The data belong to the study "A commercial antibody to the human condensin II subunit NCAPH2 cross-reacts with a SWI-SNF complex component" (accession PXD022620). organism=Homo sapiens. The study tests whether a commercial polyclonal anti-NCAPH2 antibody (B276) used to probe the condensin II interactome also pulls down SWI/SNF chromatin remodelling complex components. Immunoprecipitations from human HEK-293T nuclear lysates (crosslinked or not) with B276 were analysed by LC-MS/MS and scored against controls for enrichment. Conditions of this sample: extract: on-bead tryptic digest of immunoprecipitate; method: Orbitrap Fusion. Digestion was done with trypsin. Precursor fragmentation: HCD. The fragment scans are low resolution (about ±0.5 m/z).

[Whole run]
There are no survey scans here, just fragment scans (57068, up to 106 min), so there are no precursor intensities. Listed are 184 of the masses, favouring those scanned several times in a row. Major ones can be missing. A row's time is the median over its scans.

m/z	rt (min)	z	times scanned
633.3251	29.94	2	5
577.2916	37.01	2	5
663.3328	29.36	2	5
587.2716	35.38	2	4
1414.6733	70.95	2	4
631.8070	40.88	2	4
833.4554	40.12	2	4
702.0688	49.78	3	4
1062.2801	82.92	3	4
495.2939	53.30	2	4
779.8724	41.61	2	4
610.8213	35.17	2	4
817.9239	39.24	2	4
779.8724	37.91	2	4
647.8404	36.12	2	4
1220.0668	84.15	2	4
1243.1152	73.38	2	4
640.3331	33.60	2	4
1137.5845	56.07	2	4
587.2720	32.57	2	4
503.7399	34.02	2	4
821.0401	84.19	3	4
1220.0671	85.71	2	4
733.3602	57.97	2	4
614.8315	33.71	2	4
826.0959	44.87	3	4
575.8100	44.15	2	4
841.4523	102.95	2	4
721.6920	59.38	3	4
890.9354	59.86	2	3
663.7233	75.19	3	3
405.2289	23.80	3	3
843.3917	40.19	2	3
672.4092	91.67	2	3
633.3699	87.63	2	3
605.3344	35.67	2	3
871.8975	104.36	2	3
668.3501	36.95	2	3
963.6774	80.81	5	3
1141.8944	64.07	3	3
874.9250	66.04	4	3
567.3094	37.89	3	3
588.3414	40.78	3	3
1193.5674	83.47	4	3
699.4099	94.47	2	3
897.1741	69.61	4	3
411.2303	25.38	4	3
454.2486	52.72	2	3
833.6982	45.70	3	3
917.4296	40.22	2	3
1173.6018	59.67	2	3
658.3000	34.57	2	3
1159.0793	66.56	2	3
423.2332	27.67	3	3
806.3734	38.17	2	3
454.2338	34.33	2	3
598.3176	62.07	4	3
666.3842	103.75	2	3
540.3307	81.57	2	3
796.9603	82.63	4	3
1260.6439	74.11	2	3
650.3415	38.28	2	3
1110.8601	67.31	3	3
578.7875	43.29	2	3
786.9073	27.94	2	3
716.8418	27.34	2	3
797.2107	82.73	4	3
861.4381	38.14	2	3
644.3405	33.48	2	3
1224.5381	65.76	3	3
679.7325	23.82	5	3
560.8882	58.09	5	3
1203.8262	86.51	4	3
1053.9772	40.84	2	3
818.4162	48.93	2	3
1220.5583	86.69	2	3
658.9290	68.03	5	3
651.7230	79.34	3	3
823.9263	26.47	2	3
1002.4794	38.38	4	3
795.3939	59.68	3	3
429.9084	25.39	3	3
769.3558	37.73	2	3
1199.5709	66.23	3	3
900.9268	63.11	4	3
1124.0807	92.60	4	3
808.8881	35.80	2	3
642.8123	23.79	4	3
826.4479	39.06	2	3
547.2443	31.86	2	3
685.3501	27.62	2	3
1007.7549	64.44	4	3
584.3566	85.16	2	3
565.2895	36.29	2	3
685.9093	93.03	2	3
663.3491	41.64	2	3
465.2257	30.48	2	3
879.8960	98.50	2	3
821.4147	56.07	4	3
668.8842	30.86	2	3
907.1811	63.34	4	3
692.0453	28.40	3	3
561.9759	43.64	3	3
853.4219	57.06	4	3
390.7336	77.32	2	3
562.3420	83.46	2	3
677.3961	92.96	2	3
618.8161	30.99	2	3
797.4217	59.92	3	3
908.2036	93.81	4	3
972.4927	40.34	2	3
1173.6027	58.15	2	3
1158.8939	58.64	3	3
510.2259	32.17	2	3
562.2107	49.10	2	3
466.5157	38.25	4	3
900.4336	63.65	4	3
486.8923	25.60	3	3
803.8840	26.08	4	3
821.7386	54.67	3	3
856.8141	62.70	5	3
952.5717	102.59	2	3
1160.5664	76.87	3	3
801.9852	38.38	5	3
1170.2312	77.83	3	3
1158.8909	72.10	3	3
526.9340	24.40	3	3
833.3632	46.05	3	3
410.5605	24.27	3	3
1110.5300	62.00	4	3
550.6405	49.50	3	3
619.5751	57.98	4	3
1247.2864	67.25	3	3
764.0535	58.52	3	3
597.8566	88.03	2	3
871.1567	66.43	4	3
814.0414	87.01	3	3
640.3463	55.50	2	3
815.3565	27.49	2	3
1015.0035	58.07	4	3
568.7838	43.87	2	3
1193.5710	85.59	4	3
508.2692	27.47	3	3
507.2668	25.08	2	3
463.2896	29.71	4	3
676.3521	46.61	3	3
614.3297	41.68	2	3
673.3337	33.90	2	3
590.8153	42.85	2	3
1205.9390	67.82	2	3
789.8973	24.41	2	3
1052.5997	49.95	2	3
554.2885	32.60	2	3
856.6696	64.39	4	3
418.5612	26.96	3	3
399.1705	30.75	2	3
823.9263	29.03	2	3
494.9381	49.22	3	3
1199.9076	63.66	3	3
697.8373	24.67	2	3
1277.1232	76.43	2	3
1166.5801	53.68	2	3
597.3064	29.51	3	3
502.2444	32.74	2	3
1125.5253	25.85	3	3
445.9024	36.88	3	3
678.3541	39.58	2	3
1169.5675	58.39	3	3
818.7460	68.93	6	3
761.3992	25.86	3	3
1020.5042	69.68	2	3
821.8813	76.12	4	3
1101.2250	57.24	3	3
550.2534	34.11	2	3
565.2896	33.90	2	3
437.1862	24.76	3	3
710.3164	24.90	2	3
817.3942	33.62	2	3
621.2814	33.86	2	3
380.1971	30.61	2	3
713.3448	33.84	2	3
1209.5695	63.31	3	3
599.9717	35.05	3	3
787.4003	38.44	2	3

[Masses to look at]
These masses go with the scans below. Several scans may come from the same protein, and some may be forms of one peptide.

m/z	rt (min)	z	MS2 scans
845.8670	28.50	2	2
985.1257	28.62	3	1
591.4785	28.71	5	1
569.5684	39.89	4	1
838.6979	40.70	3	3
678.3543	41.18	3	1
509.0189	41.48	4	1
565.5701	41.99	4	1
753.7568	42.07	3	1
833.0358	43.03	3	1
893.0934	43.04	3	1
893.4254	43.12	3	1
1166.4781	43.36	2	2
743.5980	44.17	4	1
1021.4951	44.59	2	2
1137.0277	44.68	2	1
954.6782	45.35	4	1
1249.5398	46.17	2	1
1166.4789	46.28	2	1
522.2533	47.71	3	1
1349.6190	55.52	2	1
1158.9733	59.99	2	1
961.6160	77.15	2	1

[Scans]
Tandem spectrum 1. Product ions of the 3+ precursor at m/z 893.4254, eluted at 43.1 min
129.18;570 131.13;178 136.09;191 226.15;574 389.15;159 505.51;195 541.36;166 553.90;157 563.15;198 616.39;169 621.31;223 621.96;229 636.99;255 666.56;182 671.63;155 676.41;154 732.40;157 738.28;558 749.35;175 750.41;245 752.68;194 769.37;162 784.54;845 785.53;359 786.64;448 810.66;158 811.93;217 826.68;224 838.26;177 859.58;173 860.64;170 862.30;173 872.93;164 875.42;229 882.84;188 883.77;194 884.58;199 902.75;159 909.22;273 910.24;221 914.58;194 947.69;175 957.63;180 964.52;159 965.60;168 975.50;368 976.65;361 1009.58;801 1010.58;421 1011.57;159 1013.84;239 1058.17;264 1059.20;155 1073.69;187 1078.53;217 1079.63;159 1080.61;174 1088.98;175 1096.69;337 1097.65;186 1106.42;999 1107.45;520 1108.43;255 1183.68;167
Interpreted peaks:
784.54 → y_8
1009.58 → y_10 +PQ
505.51 → y_10 2+
1096.69 → y_11 +S
1183.68 → y_12 +S
738.28 → y_14 2+ +QY
786.64 → y_15 2+ +P
964.52 → y_18 2+ +PQM
750.41 → b_6
975.50 → b_8 +PQ
1106.42 → b_9 +M
553.90 → b_9 2+
666.56 → b_11 2+ +PQ
883.77 → b_15 2+
947.69 → b_16 2+ +Q
732.40 → b_6-H2O
1078.53 → a_9 or y_11-H2O
136.09 → Imm-Y
785.53 → y_8 isotope
1010.58 → y_10 isotope
1097.65 → y_11 isotope
1107.45 → b_9 isotope
ID: GYMQRNPQMPQYSSPQPGSALSPR with an M+1 precursor (0.85); alternatively something unlisted (0.15)
Source protein: AT-rich interactive domain-containing protein 1A (ARID1A, O14497)

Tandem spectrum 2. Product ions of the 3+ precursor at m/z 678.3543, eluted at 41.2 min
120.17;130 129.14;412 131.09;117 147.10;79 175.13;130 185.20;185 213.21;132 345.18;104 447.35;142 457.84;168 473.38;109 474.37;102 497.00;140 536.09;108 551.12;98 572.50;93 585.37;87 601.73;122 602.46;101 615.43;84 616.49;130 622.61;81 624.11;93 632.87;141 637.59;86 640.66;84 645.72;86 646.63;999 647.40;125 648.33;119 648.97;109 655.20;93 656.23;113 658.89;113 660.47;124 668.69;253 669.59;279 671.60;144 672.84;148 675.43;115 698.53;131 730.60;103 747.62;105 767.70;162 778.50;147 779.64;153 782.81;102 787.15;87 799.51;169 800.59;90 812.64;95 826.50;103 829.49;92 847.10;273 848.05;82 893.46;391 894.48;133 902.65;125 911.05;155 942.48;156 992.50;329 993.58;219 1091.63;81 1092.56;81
Interpreted peaks:
175.13 → y_1 +R
345.18 → y_3 +LG
473.38 → y_4 +K
675.43 → y_6 +SD
893.46 → y_8 +DC
447.35 → y_8 2+
992.50 → y_9 +V
497.00 → y_9 2+
1091.63 → y_10 +V
668.69 → y_12 2+ +PF
847.10 → y_15 2+ +KND
911.05 → y_16 2+ +Q
213.21 → b_2 +IV
698.53 → b_6
942.48 → b_8 +PF
185.20 → a_2
778.50 → y_7 or b_7-NH3
120.17 → Imm-F
894.48 → y_8 isotope
993.58 → y_9 isotope
ID: IVQKNDPFVVDCSDKLGR (0.90)
Source protein: AT-rich interactive domain-containing protein 1A (ARID1A, O14497)

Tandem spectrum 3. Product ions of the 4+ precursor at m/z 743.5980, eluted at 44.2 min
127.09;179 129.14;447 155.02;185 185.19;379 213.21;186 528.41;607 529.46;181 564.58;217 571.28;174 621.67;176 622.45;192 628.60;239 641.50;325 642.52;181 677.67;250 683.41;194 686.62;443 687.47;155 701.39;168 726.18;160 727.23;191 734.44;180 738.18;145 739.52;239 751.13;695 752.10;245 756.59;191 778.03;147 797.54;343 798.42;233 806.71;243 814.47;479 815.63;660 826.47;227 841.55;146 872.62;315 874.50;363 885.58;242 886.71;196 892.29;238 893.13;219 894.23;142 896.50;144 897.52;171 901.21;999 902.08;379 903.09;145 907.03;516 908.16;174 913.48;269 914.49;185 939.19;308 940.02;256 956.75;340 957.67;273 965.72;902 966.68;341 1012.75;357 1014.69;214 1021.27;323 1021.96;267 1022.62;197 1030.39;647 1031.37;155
Interpreted peaks:
528.41 → y_4
641.50 → y_5 +I
756.59 → y_6 +D
885.58 → y_7 +E
1014.69 → y_8 +E
564.58 → y_9 2+ +L
686.62 → y_11 2+ +ED
751.13 → y_12 2+ +E
815.63 → y_13 2+ +E
872.62 → y_14 2+ +N
901.21 → y_15 2+ +G
965.72 → y_16 2+ +E
1030.39 → y_17 2+ +E
213.21 → b_2 +VL
571.28 → b_5 +END
814.47 → b_7 +EN
913.48 → b_8 +V
129.14 → y_1-H2O
683.41 → b_6-NH3
896.50 → b_8-NH3
185.19 → a_2
529.46 → y_4 isotope
642.52 → y_5 isotope
914.49 → b_8 isotope
ID: VLENDENVEEGNEEEDLEEDIPKRK (0.99)
Source protein: Zinc finger protein DPF3 (DPF3, Q92784)

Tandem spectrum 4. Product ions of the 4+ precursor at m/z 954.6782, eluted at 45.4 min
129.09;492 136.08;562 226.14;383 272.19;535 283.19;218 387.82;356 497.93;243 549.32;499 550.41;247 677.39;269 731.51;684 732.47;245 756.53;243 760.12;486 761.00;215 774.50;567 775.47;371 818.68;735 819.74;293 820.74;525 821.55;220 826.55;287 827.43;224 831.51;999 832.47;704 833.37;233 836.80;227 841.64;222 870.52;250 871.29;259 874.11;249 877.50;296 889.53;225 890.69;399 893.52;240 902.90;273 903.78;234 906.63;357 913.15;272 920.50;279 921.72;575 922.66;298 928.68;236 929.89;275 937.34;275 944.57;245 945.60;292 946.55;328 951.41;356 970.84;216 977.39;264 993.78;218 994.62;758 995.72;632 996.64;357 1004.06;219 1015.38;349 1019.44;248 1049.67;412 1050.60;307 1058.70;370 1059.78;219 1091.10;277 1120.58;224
Interpreted peaks:
272.19 → y_2 +PR
549.32 → y_5 +GGY
677.39 → y_6 +Q
774.50 → y_7 +P
387.82 → y_7 2+
831.51 → y_8 +G
994.62 → y_9 +Y
497.93 → y_9 2+
731.51 → y_14 2+
760.12 → y_15 2+ +G
841.64 → y_16 2+ +Y
226.14 → b_2 +QP
906.63 → b_9
929.89 → b_18 2+
889.53 → b_9-NH3
945.60 → b_10-H2O
1058.70 → b_21-H2O 2+
756.53 → y_7-H2O or b_15-H2O 2+
136.08 → Imm-Y
ID: QPSGGQIHTGMGSYQQNSMGSYGPQGGQYGPQGGYPR with an M+1 precursor (0.90)
Source protein: AT-rich interactive domain-containing protein 1A (ARID1A, O14497)

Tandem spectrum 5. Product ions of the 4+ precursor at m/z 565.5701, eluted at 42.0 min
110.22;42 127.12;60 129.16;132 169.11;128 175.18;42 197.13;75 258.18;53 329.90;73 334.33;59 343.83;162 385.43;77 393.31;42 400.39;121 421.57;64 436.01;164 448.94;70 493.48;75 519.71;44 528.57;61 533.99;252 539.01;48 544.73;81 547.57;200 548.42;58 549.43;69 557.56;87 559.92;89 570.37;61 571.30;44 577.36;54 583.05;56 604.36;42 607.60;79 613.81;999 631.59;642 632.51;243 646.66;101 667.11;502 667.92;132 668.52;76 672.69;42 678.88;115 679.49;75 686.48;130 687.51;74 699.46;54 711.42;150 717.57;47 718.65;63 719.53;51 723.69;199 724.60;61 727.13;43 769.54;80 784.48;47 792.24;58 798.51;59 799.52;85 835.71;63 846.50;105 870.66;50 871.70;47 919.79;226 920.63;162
Interpreted peaks:
175.18 → y_1 +R
769.54 → y_6
547.57 → y_9 2+ +PVQ
631.59 → y_11 2+ +PA
667.11 → y_12 2+ +A
723.69 → y_13 2+ +I
792.24 → y_14 2+ +H
835.71 → y_15 2+ +S
557.56 → y_15 3+
919.79 → y_17 2+ +PA
613.81 → y_17 3+
646.66 → y_18 3+ +V
678.88 → y_19 3+ +P
711.42 → y_20 3+ +P
129.16 → b_2 +AG
110.22 → Imm-H
ID: AGPPVPASHIAPAPVQPPMIRR (0.99)
Source protein: AT-rich interactive domain-containing protein 1A (ARID1A, O14497)

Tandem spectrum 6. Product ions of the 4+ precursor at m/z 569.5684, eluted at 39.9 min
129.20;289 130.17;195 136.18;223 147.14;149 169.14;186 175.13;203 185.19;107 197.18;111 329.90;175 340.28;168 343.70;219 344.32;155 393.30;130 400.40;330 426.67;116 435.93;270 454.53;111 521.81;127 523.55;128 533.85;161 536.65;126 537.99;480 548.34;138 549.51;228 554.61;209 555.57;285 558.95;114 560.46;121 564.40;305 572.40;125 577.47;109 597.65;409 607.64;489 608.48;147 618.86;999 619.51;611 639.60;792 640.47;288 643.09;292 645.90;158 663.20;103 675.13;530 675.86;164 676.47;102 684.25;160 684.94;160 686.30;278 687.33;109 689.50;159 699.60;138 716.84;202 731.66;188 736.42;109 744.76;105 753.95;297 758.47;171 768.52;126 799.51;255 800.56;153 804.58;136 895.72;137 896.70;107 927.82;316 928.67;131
Relative to scan 5, this peptide measures about 15.99 Da heavier. Shared peaks include scan 5's b_2 and y_1. Moved by the same mass, divided by the ion's charge: scan 5's y_9 2+ to 555.57, y_11 2+ to 639.60, y_12 2+ to 675.13, y_13 2+ to 731.66, y_17 2+ to 927.82.
Interpreted peaks:
175.13 → y_1 +R
555.57 → y_9 2+
639.60 → y_11 2+ +PA
675.13 → y_12 2+ +A
731.66 → y_13 2+ +I
927.82 → y_17 2+
618.86 → y_17 3+
129.20 → b_2 +AG
548.34 → b_12 2+
768.52 → y_6-NH3
572.40 → b_7-H2O
ID: AGPPVPASHIAPAPVQPPM[+15.9949]IRR (0.99)
Source protein: AT-rich interactive domain-containing protein 1A (ARID1A, O14497)

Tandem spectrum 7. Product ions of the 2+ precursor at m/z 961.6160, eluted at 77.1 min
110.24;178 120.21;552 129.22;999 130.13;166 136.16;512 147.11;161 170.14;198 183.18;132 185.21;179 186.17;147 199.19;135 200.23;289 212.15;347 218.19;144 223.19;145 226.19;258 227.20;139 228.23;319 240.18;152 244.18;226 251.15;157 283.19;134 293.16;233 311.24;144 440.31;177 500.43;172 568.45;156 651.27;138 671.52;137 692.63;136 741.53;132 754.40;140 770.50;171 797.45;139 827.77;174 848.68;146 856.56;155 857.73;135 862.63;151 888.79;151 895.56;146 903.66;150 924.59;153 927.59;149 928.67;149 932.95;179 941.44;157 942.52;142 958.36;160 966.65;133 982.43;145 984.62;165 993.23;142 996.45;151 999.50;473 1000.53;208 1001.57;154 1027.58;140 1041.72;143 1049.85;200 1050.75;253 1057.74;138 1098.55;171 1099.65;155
Interpreted peaks: none
ID: no peptide assigned

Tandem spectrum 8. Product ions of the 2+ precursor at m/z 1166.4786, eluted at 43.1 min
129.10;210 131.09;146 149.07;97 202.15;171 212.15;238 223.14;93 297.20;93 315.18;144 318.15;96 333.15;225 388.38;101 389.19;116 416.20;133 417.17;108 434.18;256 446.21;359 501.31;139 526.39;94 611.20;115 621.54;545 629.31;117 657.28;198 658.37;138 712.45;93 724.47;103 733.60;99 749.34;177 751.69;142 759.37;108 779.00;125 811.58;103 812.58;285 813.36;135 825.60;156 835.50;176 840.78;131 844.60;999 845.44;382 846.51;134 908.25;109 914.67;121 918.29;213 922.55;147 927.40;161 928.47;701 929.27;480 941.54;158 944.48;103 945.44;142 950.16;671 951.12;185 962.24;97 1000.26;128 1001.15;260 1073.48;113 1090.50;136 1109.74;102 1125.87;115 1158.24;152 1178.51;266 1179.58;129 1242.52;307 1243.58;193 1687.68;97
Interpreted peaks:
813.36 → y_7
927.40 → y_8 +N
1242.52 → y_11 +PSM
621.54 → y_11 2+
1687.68 → y_15
844.60 → y_15 2+
950.16 → y_17 2+ +PN
1109.74 → y_20 2+ +SMT
202.15 → b_2 +NS
333.15 → b_3 +M
434.18 → b_4 +T
1090.50 → b_10
835.50 → y_15-H2O 2+
315.18 → b_3-H2O
416.20 → b_4-H2O
724.47 → b_7-H2O
944.48 → b_9-H2O
945.44 → b_9-NH3
1073.48 → b_10-NH3
1243.58 → y_11 isotope
ID: NSMTPNPGYQPSMNTSDMM[+15.9949]GR (0.50); alternatively NSMTPNPGYQPSMNTSDM[+15.9949]MGR (0.45)
Same sequence; the site is what is uncertain.
Source protein: AT-rich interactive domain-containing protein 1A (ARID1A, O14497)

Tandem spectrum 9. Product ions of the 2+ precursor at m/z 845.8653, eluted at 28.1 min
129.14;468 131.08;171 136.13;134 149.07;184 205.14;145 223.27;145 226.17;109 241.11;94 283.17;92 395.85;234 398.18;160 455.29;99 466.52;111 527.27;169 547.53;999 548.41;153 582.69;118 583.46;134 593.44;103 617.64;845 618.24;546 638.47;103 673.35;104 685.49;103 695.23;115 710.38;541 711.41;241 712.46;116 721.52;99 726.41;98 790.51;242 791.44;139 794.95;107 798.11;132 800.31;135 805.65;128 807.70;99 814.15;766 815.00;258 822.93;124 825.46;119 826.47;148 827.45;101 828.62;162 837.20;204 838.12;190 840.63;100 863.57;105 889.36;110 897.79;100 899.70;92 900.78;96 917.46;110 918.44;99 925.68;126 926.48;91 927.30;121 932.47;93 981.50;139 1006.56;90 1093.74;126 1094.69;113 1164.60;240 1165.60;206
Interpreted peaks:
710.38 → y_6
825.46 → y_7 +D
1164.60 → y_10 +PNK
398.18 → b_3 +M[+15.9949]SY
527.27 → b_4 +E
981.50 → b_8
837.20 → precursor-H2O 2+
136.13 → Imm-Y
711.41 → y_6 isotope
1165.60 → y_10 isotope
ID: M[+15.9949]SYEPNKDPYGSMR (0.90)
Source protein: AT-rich interactive domain-containing protein 1A (ARID1A, O14497)

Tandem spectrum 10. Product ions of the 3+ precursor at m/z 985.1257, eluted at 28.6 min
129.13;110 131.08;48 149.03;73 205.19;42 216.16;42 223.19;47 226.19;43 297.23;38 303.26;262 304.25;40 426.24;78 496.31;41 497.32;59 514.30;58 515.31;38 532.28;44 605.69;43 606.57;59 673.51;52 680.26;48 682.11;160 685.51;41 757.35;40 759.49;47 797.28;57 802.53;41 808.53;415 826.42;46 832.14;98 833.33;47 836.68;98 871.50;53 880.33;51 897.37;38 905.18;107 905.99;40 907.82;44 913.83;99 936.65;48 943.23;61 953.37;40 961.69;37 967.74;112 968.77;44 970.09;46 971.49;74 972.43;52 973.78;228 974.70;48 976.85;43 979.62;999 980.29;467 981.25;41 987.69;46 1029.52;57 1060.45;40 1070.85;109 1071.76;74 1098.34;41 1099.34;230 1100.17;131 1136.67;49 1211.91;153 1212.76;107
Interpreted peaks:
303.26 → y_2 +QR
1029.52 → y_8
836.68 → y_14 2+
905.18 → y_15 2+ +H
682.11 → y_17 3+ +AY
1070.85 → y_18 2+ +P
1099.34 → y_19 2+ +G
1211.91 → y_21 2+ +PQ
832.14 → y_22 3+ +A
913.83 → y_25 3+ +TGS
216.16 → b_2 +QS
532.28 → b_6
757.35 → b_8 +PQ
514.30 → b_6-H2O
ID: QSTGSAPQGPAYHGVNRTDEMLHTDQR (0.90)
Source protein: AT-rich interactive domain-containing protein 1A (ARID1A, O14497)

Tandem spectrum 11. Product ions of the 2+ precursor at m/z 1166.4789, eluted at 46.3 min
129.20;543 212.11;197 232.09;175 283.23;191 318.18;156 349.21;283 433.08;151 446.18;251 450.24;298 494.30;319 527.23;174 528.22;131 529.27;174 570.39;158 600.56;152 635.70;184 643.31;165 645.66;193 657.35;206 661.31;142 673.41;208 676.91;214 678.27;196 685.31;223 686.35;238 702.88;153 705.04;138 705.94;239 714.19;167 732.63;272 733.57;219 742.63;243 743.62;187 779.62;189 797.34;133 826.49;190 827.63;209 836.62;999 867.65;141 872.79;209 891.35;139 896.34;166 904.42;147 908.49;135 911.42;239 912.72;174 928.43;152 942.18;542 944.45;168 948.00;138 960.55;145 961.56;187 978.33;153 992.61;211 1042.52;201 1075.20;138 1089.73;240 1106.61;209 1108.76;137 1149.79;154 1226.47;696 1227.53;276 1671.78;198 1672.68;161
Interpreted peaks:
232.09 → y_2 +GR
494.30 → y_4 +MM
911.42 → y_8
1042.52 → y_9 +M
1226.47 → y_11 +PS
1671.78 → y_15
836.62 → y_15 2+
942.18 → y_17 2+ +PN
992.61 → y_18 2+ +T
349.21 → b_3 +NSM[+15.9949]
450.24 → b_4 +T
661.31 → b_6 +PN
978.33 → b_9 +PGY
1106.61 → b_10 +Q
529.27 → b_5-H2O
643.31 → b_6-H2O
960.55 → b_9-H2O
961.56 → b_9-NH3
678.27 → y_6-H2O or y_12 2+
797.34 → y_7 or b_8-H2O
1227.53 → y_11 isotope
1672.68 → y_15 isotope
ID: NSM[+15.9949]TPNPGYQPSMNTSDMMGR (0.99)
Source protein: AT-rich interactive domain-containing protein 1A (ARID1A, O14497)

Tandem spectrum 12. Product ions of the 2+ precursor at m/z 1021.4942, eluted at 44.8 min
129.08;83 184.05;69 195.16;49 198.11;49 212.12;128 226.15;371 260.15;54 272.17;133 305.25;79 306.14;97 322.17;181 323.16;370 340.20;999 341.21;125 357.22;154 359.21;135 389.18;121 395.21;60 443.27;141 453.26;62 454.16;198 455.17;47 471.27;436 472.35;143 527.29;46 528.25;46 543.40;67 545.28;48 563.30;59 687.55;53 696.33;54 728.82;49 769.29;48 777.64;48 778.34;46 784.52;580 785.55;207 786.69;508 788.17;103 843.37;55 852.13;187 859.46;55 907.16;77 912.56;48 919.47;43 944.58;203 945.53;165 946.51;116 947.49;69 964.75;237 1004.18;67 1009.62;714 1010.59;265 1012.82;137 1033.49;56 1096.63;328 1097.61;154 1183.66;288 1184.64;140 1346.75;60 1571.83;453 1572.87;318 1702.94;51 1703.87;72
Interpreted peaks:
272.17 → y_2 +PR
359.21 → y_3 +S
472.35 → y_4 +L
543.40 → y_5 +A
687.55 → y_7 +GS
784.52 → y_8 +P
912.56 → y_9 +Q
1009.62 → y_10 +P
1096.63 → y_11 +S
1183.66 → y_12 +S
1346.75 → y_13 +Y
1571.83 → y_15 +PQ
786.69 → y_15 2+
1702.94 → y_16 +M
852.13 → y_16 2+
964.75 → y_18 2+ +PQ
212.12 → b_2 +NP
340.20 → b_3 +Q
471.27 → b_4 +M
696.33 → b_6 +PQ
859.46 → b_7 +Y
1033.49 → b_9 +SS
777.64 → y_15-H2O 2+
907.16 → y_17-H2O 2+
195.16 → b_2-NH3
322.17 → b_3-H2O
323.16 → b_3-NH3
453.26 → b_4-H2O
454.16 → b_4-NH3
184.05 → a_2
443.27 → a_4
1012.82 → precursor-H2O 2+
455.17 → b_4-NH3 isotope
785.55 → y_8 isotope
1010.59 → y_10 isotope
1097.61 → y_11 isotope
1184.64 → y_12 isotope
1572.87 → y_15 isotope
ID: NPQMPQYSSPQPGSALSPR (0.99)
Source protein: AT-rich interactive domain-containing protein 1A (ARID1A, O14497)

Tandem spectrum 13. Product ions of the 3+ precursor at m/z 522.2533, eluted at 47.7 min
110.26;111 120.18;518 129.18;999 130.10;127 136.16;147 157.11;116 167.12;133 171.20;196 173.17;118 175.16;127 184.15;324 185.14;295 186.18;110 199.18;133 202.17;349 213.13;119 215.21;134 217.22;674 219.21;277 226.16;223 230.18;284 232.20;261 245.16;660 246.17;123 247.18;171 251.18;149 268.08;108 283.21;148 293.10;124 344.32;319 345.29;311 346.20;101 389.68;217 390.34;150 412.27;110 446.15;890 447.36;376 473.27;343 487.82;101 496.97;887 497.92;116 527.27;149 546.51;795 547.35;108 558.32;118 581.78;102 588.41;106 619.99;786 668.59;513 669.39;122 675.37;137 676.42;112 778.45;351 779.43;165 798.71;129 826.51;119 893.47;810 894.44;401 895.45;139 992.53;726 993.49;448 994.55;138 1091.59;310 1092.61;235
Relative to scan 2, this peptide measures about 468.30 Da lighter. The peaks in common include scan 2's y_3, y_4, y_6, y_8, y_9, y_9 2+, y_10 and y_12 2+. Moved by the same mass: scan 2's b_6 to 230.18 (b_2 here).
Interpreted peaks:
175.16 → y_1 +R
232.20 → y_2 +G
345.29 → y_3 +L
173.17 → y_3 2+
473.27 → y_4 +K
588.41 → y_5 +D
675.37 → y_6 +S
778.45 → y_7 +C
389.68 → y_7 2+
893.47 → y_8 +D
992.53 → y_9 +V
496.97 → y_9 2+
1091.59 → y_10 +V
546.51 → y_10 2+
619.99 → y_11 2+ +F
668.59 → y_12 2+ +P
230.18 → b_2 +ND
215.21 → y_2-NH3
487.82 → y_9-H2O 2+
213.13 → b_2-NH3
202.17 → a_2
446.15 → y_12 3+ or b_8 2+
120.18 → Imm-F
779.43 → y_7 isotope
894.44 → y_8 isotope
993.49 → y_9 isotope
1092.61 → y_10 isotope
ID: NDPFVVDCSDKLGR (0.90)
Source protein: AT-rich interactive domain-containing protein 1A (ARID1A, O14497)

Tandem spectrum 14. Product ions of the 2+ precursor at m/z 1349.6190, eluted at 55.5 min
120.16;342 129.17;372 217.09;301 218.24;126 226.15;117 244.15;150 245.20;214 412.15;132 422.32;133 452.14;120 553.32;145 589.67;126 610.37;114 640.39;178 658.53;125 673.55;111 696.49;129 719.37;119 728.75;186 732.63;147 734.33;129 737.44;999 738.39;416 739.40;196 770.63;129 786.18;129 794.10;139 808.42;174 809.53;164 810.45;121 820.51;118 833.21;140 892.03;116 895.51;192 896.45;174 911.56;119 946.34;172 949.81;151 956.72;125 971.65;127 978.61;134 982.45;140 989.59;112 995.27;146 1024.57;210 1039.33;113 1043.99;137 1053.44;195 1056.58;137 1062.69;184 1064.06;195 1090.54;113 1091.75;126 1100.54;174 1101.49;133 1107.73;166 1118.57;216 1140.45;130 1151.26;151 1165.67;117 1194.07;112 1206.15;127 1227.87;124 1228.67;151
Interpreted peaks:
422.32 → y_4
553.32 → y_5 +M
640.39 → y_6 +S
737.44 → y_7 +P
808.42 → y_8 +A
895.51 → y_9 +S
982.45 → y_10 +S
1053.44 → y_11 +A
245.20 → b_2 +FP
696.49 → b_6
809.53 → b_7 +L
1024.57 → b_9 +SQ
129.17 → y_1-H2O
719.37 → y_7-H2O
217.09 → a_2
738.39 → y_7 isotope
ID: FPPPQELSQDSFGSQASSAPSMTSSK (0.99)
Source protein: AT-rich interactive domain-containing protein 1A (ARID1A, O14497)

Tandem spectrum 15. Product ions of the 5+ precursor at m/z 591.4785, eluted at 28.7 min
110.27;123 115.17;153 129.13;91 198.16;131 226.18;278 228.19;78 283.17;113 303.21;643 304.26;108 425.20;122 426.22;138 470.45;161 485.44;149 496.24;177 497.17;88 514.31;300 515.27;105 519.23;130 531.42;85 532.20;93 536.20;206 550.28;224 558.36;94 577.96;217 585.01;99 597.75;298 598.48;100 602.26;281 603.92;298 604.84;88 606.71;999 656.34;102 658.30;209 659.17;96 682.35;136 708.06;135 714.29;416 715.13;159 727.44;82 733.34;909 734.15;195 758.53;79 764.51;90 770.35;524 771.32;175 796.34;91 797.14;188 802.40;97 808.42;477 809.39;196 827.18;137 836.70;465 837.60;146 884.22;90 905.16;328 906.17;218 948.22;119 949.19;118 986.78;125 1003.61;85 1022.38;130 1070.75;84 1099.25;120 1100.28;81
The same neutral mass as scan 10, at another charge and at about the same time. The peaks in common include scan 10's b_6, y_2, y_14 2+, y_15 2+, y_18 2+ and y_19 2+.
Interpreted peaks:
303.21 → y_2 +QR
519.23 → y_4 +TD
656.34 → y_5 +H
758.53 → y_12 2+
836.70 → y_14 2+ +GV
905.16 → y_15 2+ +H
986.78 → y_16 2+ +Y
658.30 → y_16 3+
1022.38 → y_17 2+ +A
1070.75 → y_18 2+ +P
714.29 → y_18 3+
1099.25 → y_19 2+ +G
733.34 → y_19 3+
532.20 → b_6
198.16 → b_2-H2O
514.31 → b_6-H2O
796.34 → b_9-H2O
603.92 → y_15 3+ or b_18 3+
110.27 → Imm-H
515.27 → b_6-H2O isotope
ID: QSTGSAPQGPAYHGVNRTDEMLHTDQR (0.90)
Source protein: AT-rich interactive domain-containing protein 1A (ARID1A, O14497)

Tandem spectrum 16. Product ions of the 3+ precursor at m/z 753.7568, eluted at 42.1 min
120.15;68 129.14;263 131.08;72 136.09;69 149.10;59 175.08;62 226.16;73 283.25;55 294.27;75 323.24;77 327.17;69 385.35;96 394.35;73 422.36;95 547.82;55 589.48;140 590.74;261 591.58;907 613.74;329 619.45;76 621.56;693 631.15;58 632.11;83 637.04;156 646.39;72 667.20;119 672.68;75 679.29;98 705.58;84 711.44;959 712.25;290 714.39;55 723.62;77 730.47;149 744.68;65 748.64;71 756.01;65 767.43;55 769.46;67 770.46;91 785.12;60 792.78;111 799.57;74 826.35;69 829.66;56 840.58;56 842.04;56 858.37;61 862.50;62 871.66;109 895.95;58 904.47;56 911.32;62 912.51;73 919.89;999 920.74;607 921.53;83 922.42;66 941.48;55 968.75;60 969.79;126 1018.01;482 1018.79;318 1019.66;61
Same neutral mass as scan 5, in a different charge state and at about the same time. Recurring here: that scan's b_2, y_1, y_6, y_12 2+, y_13 2+, y_17 2+, y_17 3+ and y_20 3+.
Interpreted peaks:
175.08 → y_1 +R
769.46 → y_6
385.35 → y_6 2+
667.20 → y_12 2+
723.62 → y_13 2+ +I
919.89 → y_17 2+
613.74 → y_17 3+
1018.01 → y_19 2+ +PV
711.44 → y_20 3+ +P
730.47 → y_21 3+ +G
129.14 → b_2 +AG
226.16 → b_3 +P
323.24 → b_4 +P
422.36 → b_5 +V
ID: AGPPVPASHIAPAPVQPPMIRR (0.99)
Source protein: AT-rich interactive domain-containing protein 1A (ARID1A, O14497)

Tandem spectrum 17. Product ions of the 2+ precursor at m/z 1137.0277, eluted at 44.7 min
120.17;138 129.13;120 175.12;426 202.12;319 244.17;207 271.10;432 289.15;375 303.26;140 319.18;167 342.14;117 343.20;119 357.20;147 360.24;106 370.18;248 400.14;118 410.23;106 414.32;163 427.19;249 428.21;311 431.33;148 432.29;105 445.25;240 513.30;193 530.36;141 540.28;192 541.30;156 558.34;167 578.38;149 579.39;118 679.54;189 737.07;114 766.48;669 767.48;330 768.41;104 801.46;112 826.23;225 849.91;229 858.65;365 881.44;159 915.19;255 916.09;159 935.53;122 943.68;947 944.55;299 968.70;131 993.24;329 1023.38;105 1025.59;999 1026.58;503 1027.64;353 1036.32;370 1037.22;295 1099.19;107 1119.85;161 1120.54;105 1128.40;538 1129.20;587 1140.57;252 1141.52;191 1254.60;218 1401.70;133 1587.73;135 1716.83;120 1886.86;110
Interpreted peaks:
175.12 → y_1 +R
303.26 → y_2 +K
431.33 → y_3 +Q
578.38 → y_4 +F
679.54 → y_5 +T
766.48 → y_6 +S
881.44 → y_7 +D
968.70 → y_8 +S
1025.59 → y_9 +G
1140.57 → y_10 +D
1254.60 → y_11 +N
1401.70 → y_12 +F
737.07 → y_13 2+ +A
1587.73 → y_14 +D
858.65 → y_15 2+ +Q
915.19 → y_16 2+ +I
943.68 → y_17 2+ +G
993.24 → y_18 2+ +V
1036.32 → y_19 2+ +S
202.12 → b_2 +SN
289.15 → b_3 +S
445.25 → b_5 +VG
558.34 → b_6 +I
801.46 → b_8 +QD
414.32 → y_3-NH3
271.10 → b_3-H2O
370.18 → b_4-H2O
427.19 → b_5-H2O
428.21 → b_5-NH3
540.28 → b_6-H2O
360.24 → a_4
530.36 → a_6
1128.40 → precursor-H2O 2+
120.17 → Imm-F
767.48 → y_6 isotope
1026.58 → y_9 isotope
1141.52 → y_10 isotope
ID: SNSVGIQDAFNDGSDSTFQKR (0.99)
Source protein: AT-rich interactive domain-containing protein 1A (ARID1A, O14497)

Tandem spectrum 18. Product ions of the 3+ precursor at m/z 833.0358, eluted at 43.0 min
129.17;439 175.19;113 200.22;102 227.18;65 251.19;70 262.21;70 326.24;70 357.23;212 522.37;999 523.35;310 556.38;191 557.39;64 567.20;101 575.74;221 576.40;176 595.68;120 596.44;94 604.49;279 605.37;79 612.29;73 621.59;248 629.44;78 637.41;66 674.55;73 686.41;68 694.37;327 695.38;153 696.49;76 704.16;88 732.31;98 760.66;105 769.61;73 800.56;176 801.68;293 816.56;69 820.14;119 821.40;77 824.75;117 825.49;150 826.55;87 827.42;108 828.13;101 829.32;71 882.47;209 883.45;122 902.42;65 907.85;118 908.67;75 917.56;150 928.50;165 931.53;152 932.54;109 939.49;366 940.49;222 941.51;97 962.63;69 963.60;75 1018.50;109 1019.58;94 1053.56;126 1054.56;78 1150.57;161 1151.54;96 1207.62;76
Interpreted peaks:
175.19 → y_1 +R
262.21 → y_2 +S
522.37 → y_4 +PY
637.41 → y_5 +D
694.37 → y_6 +G
825.49 → y_7 +M
882.47 → y_8 +G
939.49 → y_9 +G
1053.56 → y_10 +N
1150.57 → y_11 +P
1207.62 → y_12 +G
604.49 → y_12 2+
200.22 → b_2 +KA
556.38 → b_6
800.56 → b_8 +PF
931.53 → b_9 +M
1018.50 → b_10 +S
674.55 → b_14 2+
902.42 → b_19 2+
962.63 → y_19-H2O 2+
828.13 → b_18-H2O 2+
326.24 → a_4
827.42 → precursor-H2O 3+
523.35 → y_4 isotope
557.39 → b_6 isotope
695.38 → y_6 isotope
826.55 → y_7 isotope
883.45 → y_8 isotope
932.54 → b_9 isotope
940.49 → y_9 isotope
1054.56 → y_10 isotope
1151.54 → y_11 isotope
ID: KAPGSDPFMSSGQGPNGGMGDPYSR (0.99)
Source protein: AT-rich interactive domain-containing protein 1A (ARID1A, O14497)

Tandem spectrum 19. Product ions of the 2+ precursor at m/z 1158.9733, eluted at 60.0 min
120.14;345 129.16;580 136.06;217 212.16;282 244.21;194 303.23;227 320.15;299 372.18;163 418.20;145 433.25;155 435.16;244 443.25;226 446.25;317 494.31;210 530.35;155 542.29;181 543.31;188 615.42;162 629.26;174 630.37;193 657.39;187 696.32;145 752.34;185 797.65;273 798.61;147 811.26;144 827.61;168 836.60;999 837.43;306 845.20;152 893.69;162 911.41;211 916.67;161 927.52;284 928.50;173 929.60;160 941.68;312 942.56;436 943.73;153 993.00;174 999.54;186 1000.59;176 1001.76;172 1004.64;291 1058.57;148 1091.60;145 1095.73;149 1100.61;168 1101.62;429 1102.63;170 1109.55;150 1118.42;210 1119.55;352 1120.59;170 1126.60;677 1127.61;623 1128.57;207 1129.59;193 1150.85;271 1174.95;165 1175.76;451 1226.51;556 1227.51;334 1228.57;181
Against scan 11, the neutral mass is about 15.01 Da lighter. Recurring here: scan 11's y_4, y_8, y_11 and y_15 2+. Shifted by that mass: scan 11's b_4 to 435.16, b_10 to 1091.60.
Interpreted peaks:
494.31 → y_4
696.32 → y_6 +SD
911.41 → y_8 +NT
1226.51 → y_11 +PSM
836.60 → y_15 2+
1101.62 → y_20 2+
435.16 → b_4
1091.60 → b_10
418.20 → b_4-NH3
629.26 → b_6-NH3
136.06 → Imm-Y
1227.51 → y_11 isotope
ID: N[+0.9840]SMTPNPGYQPSMNTSDMMGR (0.60); alternatively NSMTPN[+0.9840]PGYQPSMNTSDMMGR (0.10); alternatively NSMTPNPGYQ[+0.9840]PSMNTSDMMGR (0.05); alternatively something unlisted (0.25)
Same sequence; the site is what is uncertain.
Source protein: AT-rich interactive domain-containing protein 1A (ARID1A, O14497), if the peptide is right

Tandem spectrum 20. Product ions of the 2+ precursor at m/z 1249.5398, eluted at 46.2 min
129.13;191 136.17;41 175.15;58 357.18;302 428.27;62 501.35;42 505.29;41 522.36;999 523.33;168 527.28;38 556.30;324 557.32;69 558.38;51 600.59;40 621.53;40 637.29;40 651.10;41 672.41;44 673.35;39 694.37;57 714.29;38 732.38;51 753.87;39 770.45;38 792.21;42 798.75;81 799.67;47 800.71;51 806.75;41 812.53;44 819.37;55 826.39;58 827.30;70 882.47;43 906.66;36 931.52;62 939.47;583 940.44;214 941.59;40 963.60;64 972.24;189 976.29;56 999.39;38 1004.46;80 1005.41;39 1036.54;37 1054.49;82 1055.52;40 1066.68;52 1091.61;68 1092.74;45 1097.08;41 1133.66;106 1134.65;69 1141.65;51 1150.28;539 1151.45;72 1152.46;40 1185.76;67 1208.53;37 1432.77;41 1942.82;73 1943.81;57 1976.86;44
Against scan 18, this peptide measures about 0.98 Da heavier. Shared peaks include scan 18's b_6, b_9, y_1, y_4, y_5, y_6, y_8 and y_9.
Interpreted peaks:
175.15 → y_1 +R
522.36 → y_4 +PYS
637.29 → y_5 +D
694.37 → y_6 +G
882.47 → y_8 +GM
939.47 → y_9 +G
1054.49 → y_10 +N[+0.9840]
1208.53 → y_12 +GP
1942.82 → y_19
972.24 → y_19 2+
1150.28 → y_23 2+
1185.76 → y_24 2+ +A
556.30 → b_6
931.52 → b_9 +PFM
1976.86 → b_21
505.29 → y_4-NH3
1036.54 → y_10-H2O
1133.66 → y_11-H2O
136.17 → Imm-Y
523.33 → y_4 isotope
557.32 → b_6 isotope
940.44 → y_9 isotope
1055.52 → y_10 isotope
1943.81 → y_19 isotope
ID: KAPGSDPFMSSGQGPN[+0.9840]GGMGDPYSR (0.95)
Source protein: AT-rich interactive domain-containing protein 1A (ARID1A, O14497)

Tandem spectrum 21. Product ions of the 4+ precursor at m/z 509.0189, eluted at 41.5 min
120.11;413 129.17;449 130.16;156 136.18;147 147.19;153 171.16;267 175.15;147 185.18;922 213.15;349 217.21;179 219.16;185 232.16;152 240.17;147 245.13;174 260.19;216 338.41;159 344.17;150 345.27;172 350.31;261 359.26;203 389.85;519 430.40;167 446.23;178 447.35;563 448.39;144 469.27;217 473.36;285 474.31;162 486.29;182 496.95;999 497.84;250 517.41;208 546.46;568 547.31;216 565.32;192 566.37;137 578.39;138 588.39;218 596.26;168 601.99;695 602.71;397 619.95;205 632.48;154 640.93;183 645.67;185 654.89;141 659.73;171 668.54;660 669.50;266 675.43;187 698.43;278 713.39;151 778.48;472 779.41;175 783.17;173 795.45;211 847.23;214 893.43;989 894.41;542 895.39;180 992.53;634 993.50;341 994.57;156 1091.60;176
Same neutral mass as scan 2, at another charge and at about the same time. The peaks in common include that scan's y_6, y_8, y_8 2+, y_9, y_9 2+, y_10, y_12 2+ and y_15 2+.
Interpreted peaks:
175.15 → y_1 +R
232.16 → y_2 +G
345.27 → y_3 +L
473.36 → y_4 +K
588.39 → y_5 +D
675.43 → y_6 +S
338.41 → y_6 2+
778.48 → y_7 +C
389.85 → y_7 2+
893.43 → y_8 +D
447.35 → y_8 2+
992.53 → y_9 +V
496.95 → y_9 2+
1091.60 → y_10 +V
546.46 → y_10 2+
668.54 → y_12 2+ +PF
446.23 → y_12 3+
783.17 → y_14 2+ +ND
847.23 → y_15 2+ +K
213.15 → b_2 +IV
469.27 → b_4 +QK
698.43 → b_6 +ND
795.45 → b_7 +P
185.18 → a_2
565.32 → y_15 3+ or b_5-H2O
120.11 → Imm-F
779.41 → y_7 isotope
894.41 → y_8 isotope
993.50 → y_9 isotope
ID: IVQKNDPFVVDCSDKLGR (0.90)
Source protein: AT-rich interactive domain-containing protein 1A (ARID1A, O14497)

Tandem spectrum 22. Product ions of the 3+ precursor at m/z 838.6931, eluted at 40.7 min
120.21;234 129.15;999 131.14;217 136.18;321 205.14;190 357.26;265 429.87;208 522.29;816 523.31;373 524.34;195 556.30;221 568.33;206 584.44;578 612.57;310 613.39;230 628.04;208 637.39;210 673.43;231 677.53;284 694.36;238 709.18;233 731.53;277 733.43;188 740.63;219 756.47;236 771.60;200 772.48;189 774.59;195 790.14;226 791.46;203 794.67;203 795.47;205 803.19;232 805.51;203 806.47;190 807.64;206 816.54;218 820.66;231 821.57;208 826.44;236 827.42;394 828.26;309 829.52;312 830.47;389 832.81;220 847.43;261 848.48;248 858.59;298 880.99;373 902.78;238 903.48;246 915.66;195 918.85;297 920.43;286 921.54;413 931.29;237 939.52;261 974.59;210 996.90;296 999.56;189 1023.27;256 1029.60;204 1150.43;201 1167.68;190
Relative to scan 20, this peptide measures about 15.99 Da heavier. The peaks in common include that scan's b_6, y_4, y_5 and y_6.
Interpreted peaks:
522.29 → y_4
637.39 → y_5 +D
694.36 → y_6 +G
1167.68 → y_11
584.44 → y_11 2+
612.57 → y_12 2+ +G
556.30 → b_6
939.52 → b_20 2+
996.90 → b_21 2+ +D
1150.43 → y_11-NH3
903.48 → a_9
931.29 → b_9 or y_18 2+
832.81 → precursor-H2O 3+
120.21 → Imm-F
136.18 → Imm-Y
523.31 → y_4 isotope
ID: KAPGSDPFMSSGQGPN[+0.9840]GGM[+15.9949]GDPYSR (0.70); alternatively KAPGSDPFM[+15.9949]SSGQGPN[+0.9840]GGMGDPYSR (0.10); alternatively something unlisted (0.20)
Same sequence; the site is what is uncertain.
Source protein: AT-rich interactive domain-containing protein 1A (ARID1A, O14497), if the peptide is right

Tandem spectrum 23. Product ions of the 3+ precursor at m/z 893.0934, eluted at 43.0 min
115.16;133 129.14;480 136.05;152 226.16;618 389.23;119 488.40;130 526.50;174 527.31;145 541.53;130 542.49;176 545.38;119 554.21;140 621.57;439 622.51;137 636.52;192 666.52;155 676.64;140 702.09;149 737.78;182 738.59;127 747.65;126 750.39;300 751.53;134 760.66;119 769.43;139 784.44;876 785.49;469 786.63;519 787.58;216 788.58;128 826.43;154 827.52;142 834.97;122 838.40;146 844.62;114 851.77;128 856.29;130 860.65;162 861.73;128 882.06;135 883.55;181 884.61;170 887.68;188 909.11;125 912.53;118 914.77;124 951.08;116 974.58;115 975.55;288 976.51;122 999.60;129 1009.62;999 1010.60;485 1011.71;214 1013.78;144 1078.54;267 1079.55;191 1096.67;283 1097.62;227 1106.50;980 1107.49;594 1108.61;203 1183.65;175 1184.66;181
Against scan 12, this peptide measures about 635.28 Da heavier. Shared peaks include that scan's y_8, y_9, y_10, y_11, y_12 and y_15 2+. Moved by the same mass: that scan's b_3 to 975.55 (b_8 here), b_4 to 1106.50 (b_9 here).
Interpreted peaks:
784.44 → y_8
912.53 → y_9 +Q
1009.62 → y_10 +P
1096.67 → y_11 +S
1183.65 → y_12 +S
786.63 → y_15 2+ +PQY
750.39 → b_6
975.55 → b_8 +PQ
488.40 → b_8 2+
1106.50 → b_9 +M
666.52 → b_11 2+ +PQ
834.97 → b_14 2+ +YSS
883.55 → b_15 2+ +P
1078.54 → a_9 or y_11-H2O
136.05 → Imm-Y
751.53 → b_6 isotope
785.49 → y_8 isotope
976.51 → b_8 isotope
1010.60 → y_10 isotope
1097.62 → y_11 isotope
1107.49 → b_9 isotope
ID: GYMQRNPQMPQYSSPQPGSALSPR (0.90)
Source protein: AT-rich interactive domain-containing protein 1A (ARID1A, O14497)

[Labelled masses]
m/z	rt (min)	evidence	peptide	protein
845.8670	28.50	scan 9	M[+15.9949]SYEPNKDPYGSMR	ARID1A
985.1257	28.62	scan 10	QSTGSAPQGPAYHGVNRTDEMLHTDQR	ARID1A
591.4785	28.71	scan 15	QSTGSAPQGPAYHGVNRTDEMLHTDQR	ARID1A
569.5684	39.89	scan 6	AGPPVPASHIAPAPVQPPM[+15.9949]IRR	ARID1A
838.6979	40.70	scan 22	KAPGSDPFMSSGQGPN[+0.9840]GGM[+15.9949]GDPYSR (uncertain)	ARID1A, if the peptide is right
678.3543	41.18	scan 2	IVQKNDPFVVDCSDKLGR	ARID1A
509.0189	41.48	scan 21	IVQKNDPFVVDCSDKLGR	ARID1A
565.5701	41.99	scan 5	AGPPVPASHIAPAPVQPPMIRR	ARID1A
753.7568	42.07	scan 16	AGPPVPASHIAPAPVQPPMIRR	ARID1A
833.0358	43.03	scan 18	KAPGSDPFMSSGQGPNGGMGDPYSR	ARID1A
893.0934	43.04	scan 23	GYMQRNPQMPQYSSPQPGSALSPR	ARID1A
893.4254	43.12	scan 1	GYMQRNPQMPQYSSPQPGSALSPR with an M+1 precursor	ARID1A
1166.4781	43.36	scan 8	NSMTPNPGYQPSMNTSDMM[+15.9949]GR (site uncertain)	ARID1A
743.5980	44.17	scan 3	VLENDENVEEGNEEEDLEEDIPKRK	DPF3
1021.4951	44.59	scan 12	NPQMPQYSSPQPGSALSPR	ARID1A
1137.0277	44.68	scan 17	SNSVGIQDAFNDGSDSTFQKR	ARID1A
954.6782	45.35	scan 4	QPSGGQIHTGMGSYQQNSMGSYGPQGGQYGPQGGYPR with an M+1 precursor	ARID1A
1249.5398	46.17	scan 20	KAPGSDPFMSSGQGPN[+0.9840]GGMGDPYSR	ARID1A
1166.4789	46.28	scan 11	NSM[+15.9949]TPNPGYQPSMNTSDMMGR	ARID1A
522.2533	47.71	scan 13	NDPFVVDCSDKLGR	ARID1A
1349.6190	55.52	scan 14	FPPPQELSQDSFGSQASSAPSMTSSK	ARID1A
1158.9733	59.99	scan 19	N[+0.9840]SMTPNPGYQPSMNTSDMMGR (uncertain)	ARID1A, if the peptide is right
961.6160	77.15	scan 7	no label	-

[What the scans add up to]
- Scans 1, 2, 4, 5, 6, 8, 9, 10, 11, 12, 13, 14, 15, 16, 17, 18, 20, 21 and 23: 12 peptides of AT-rich interactive domain-containing protein 1A (ARID1A, O14497). These scans cover residues 597-622, 751-811, 1182-1262, 1512-1538, 1616-1637 and 1816-1833 of its 2285 residues. Scans 19 and 22 may belong here too.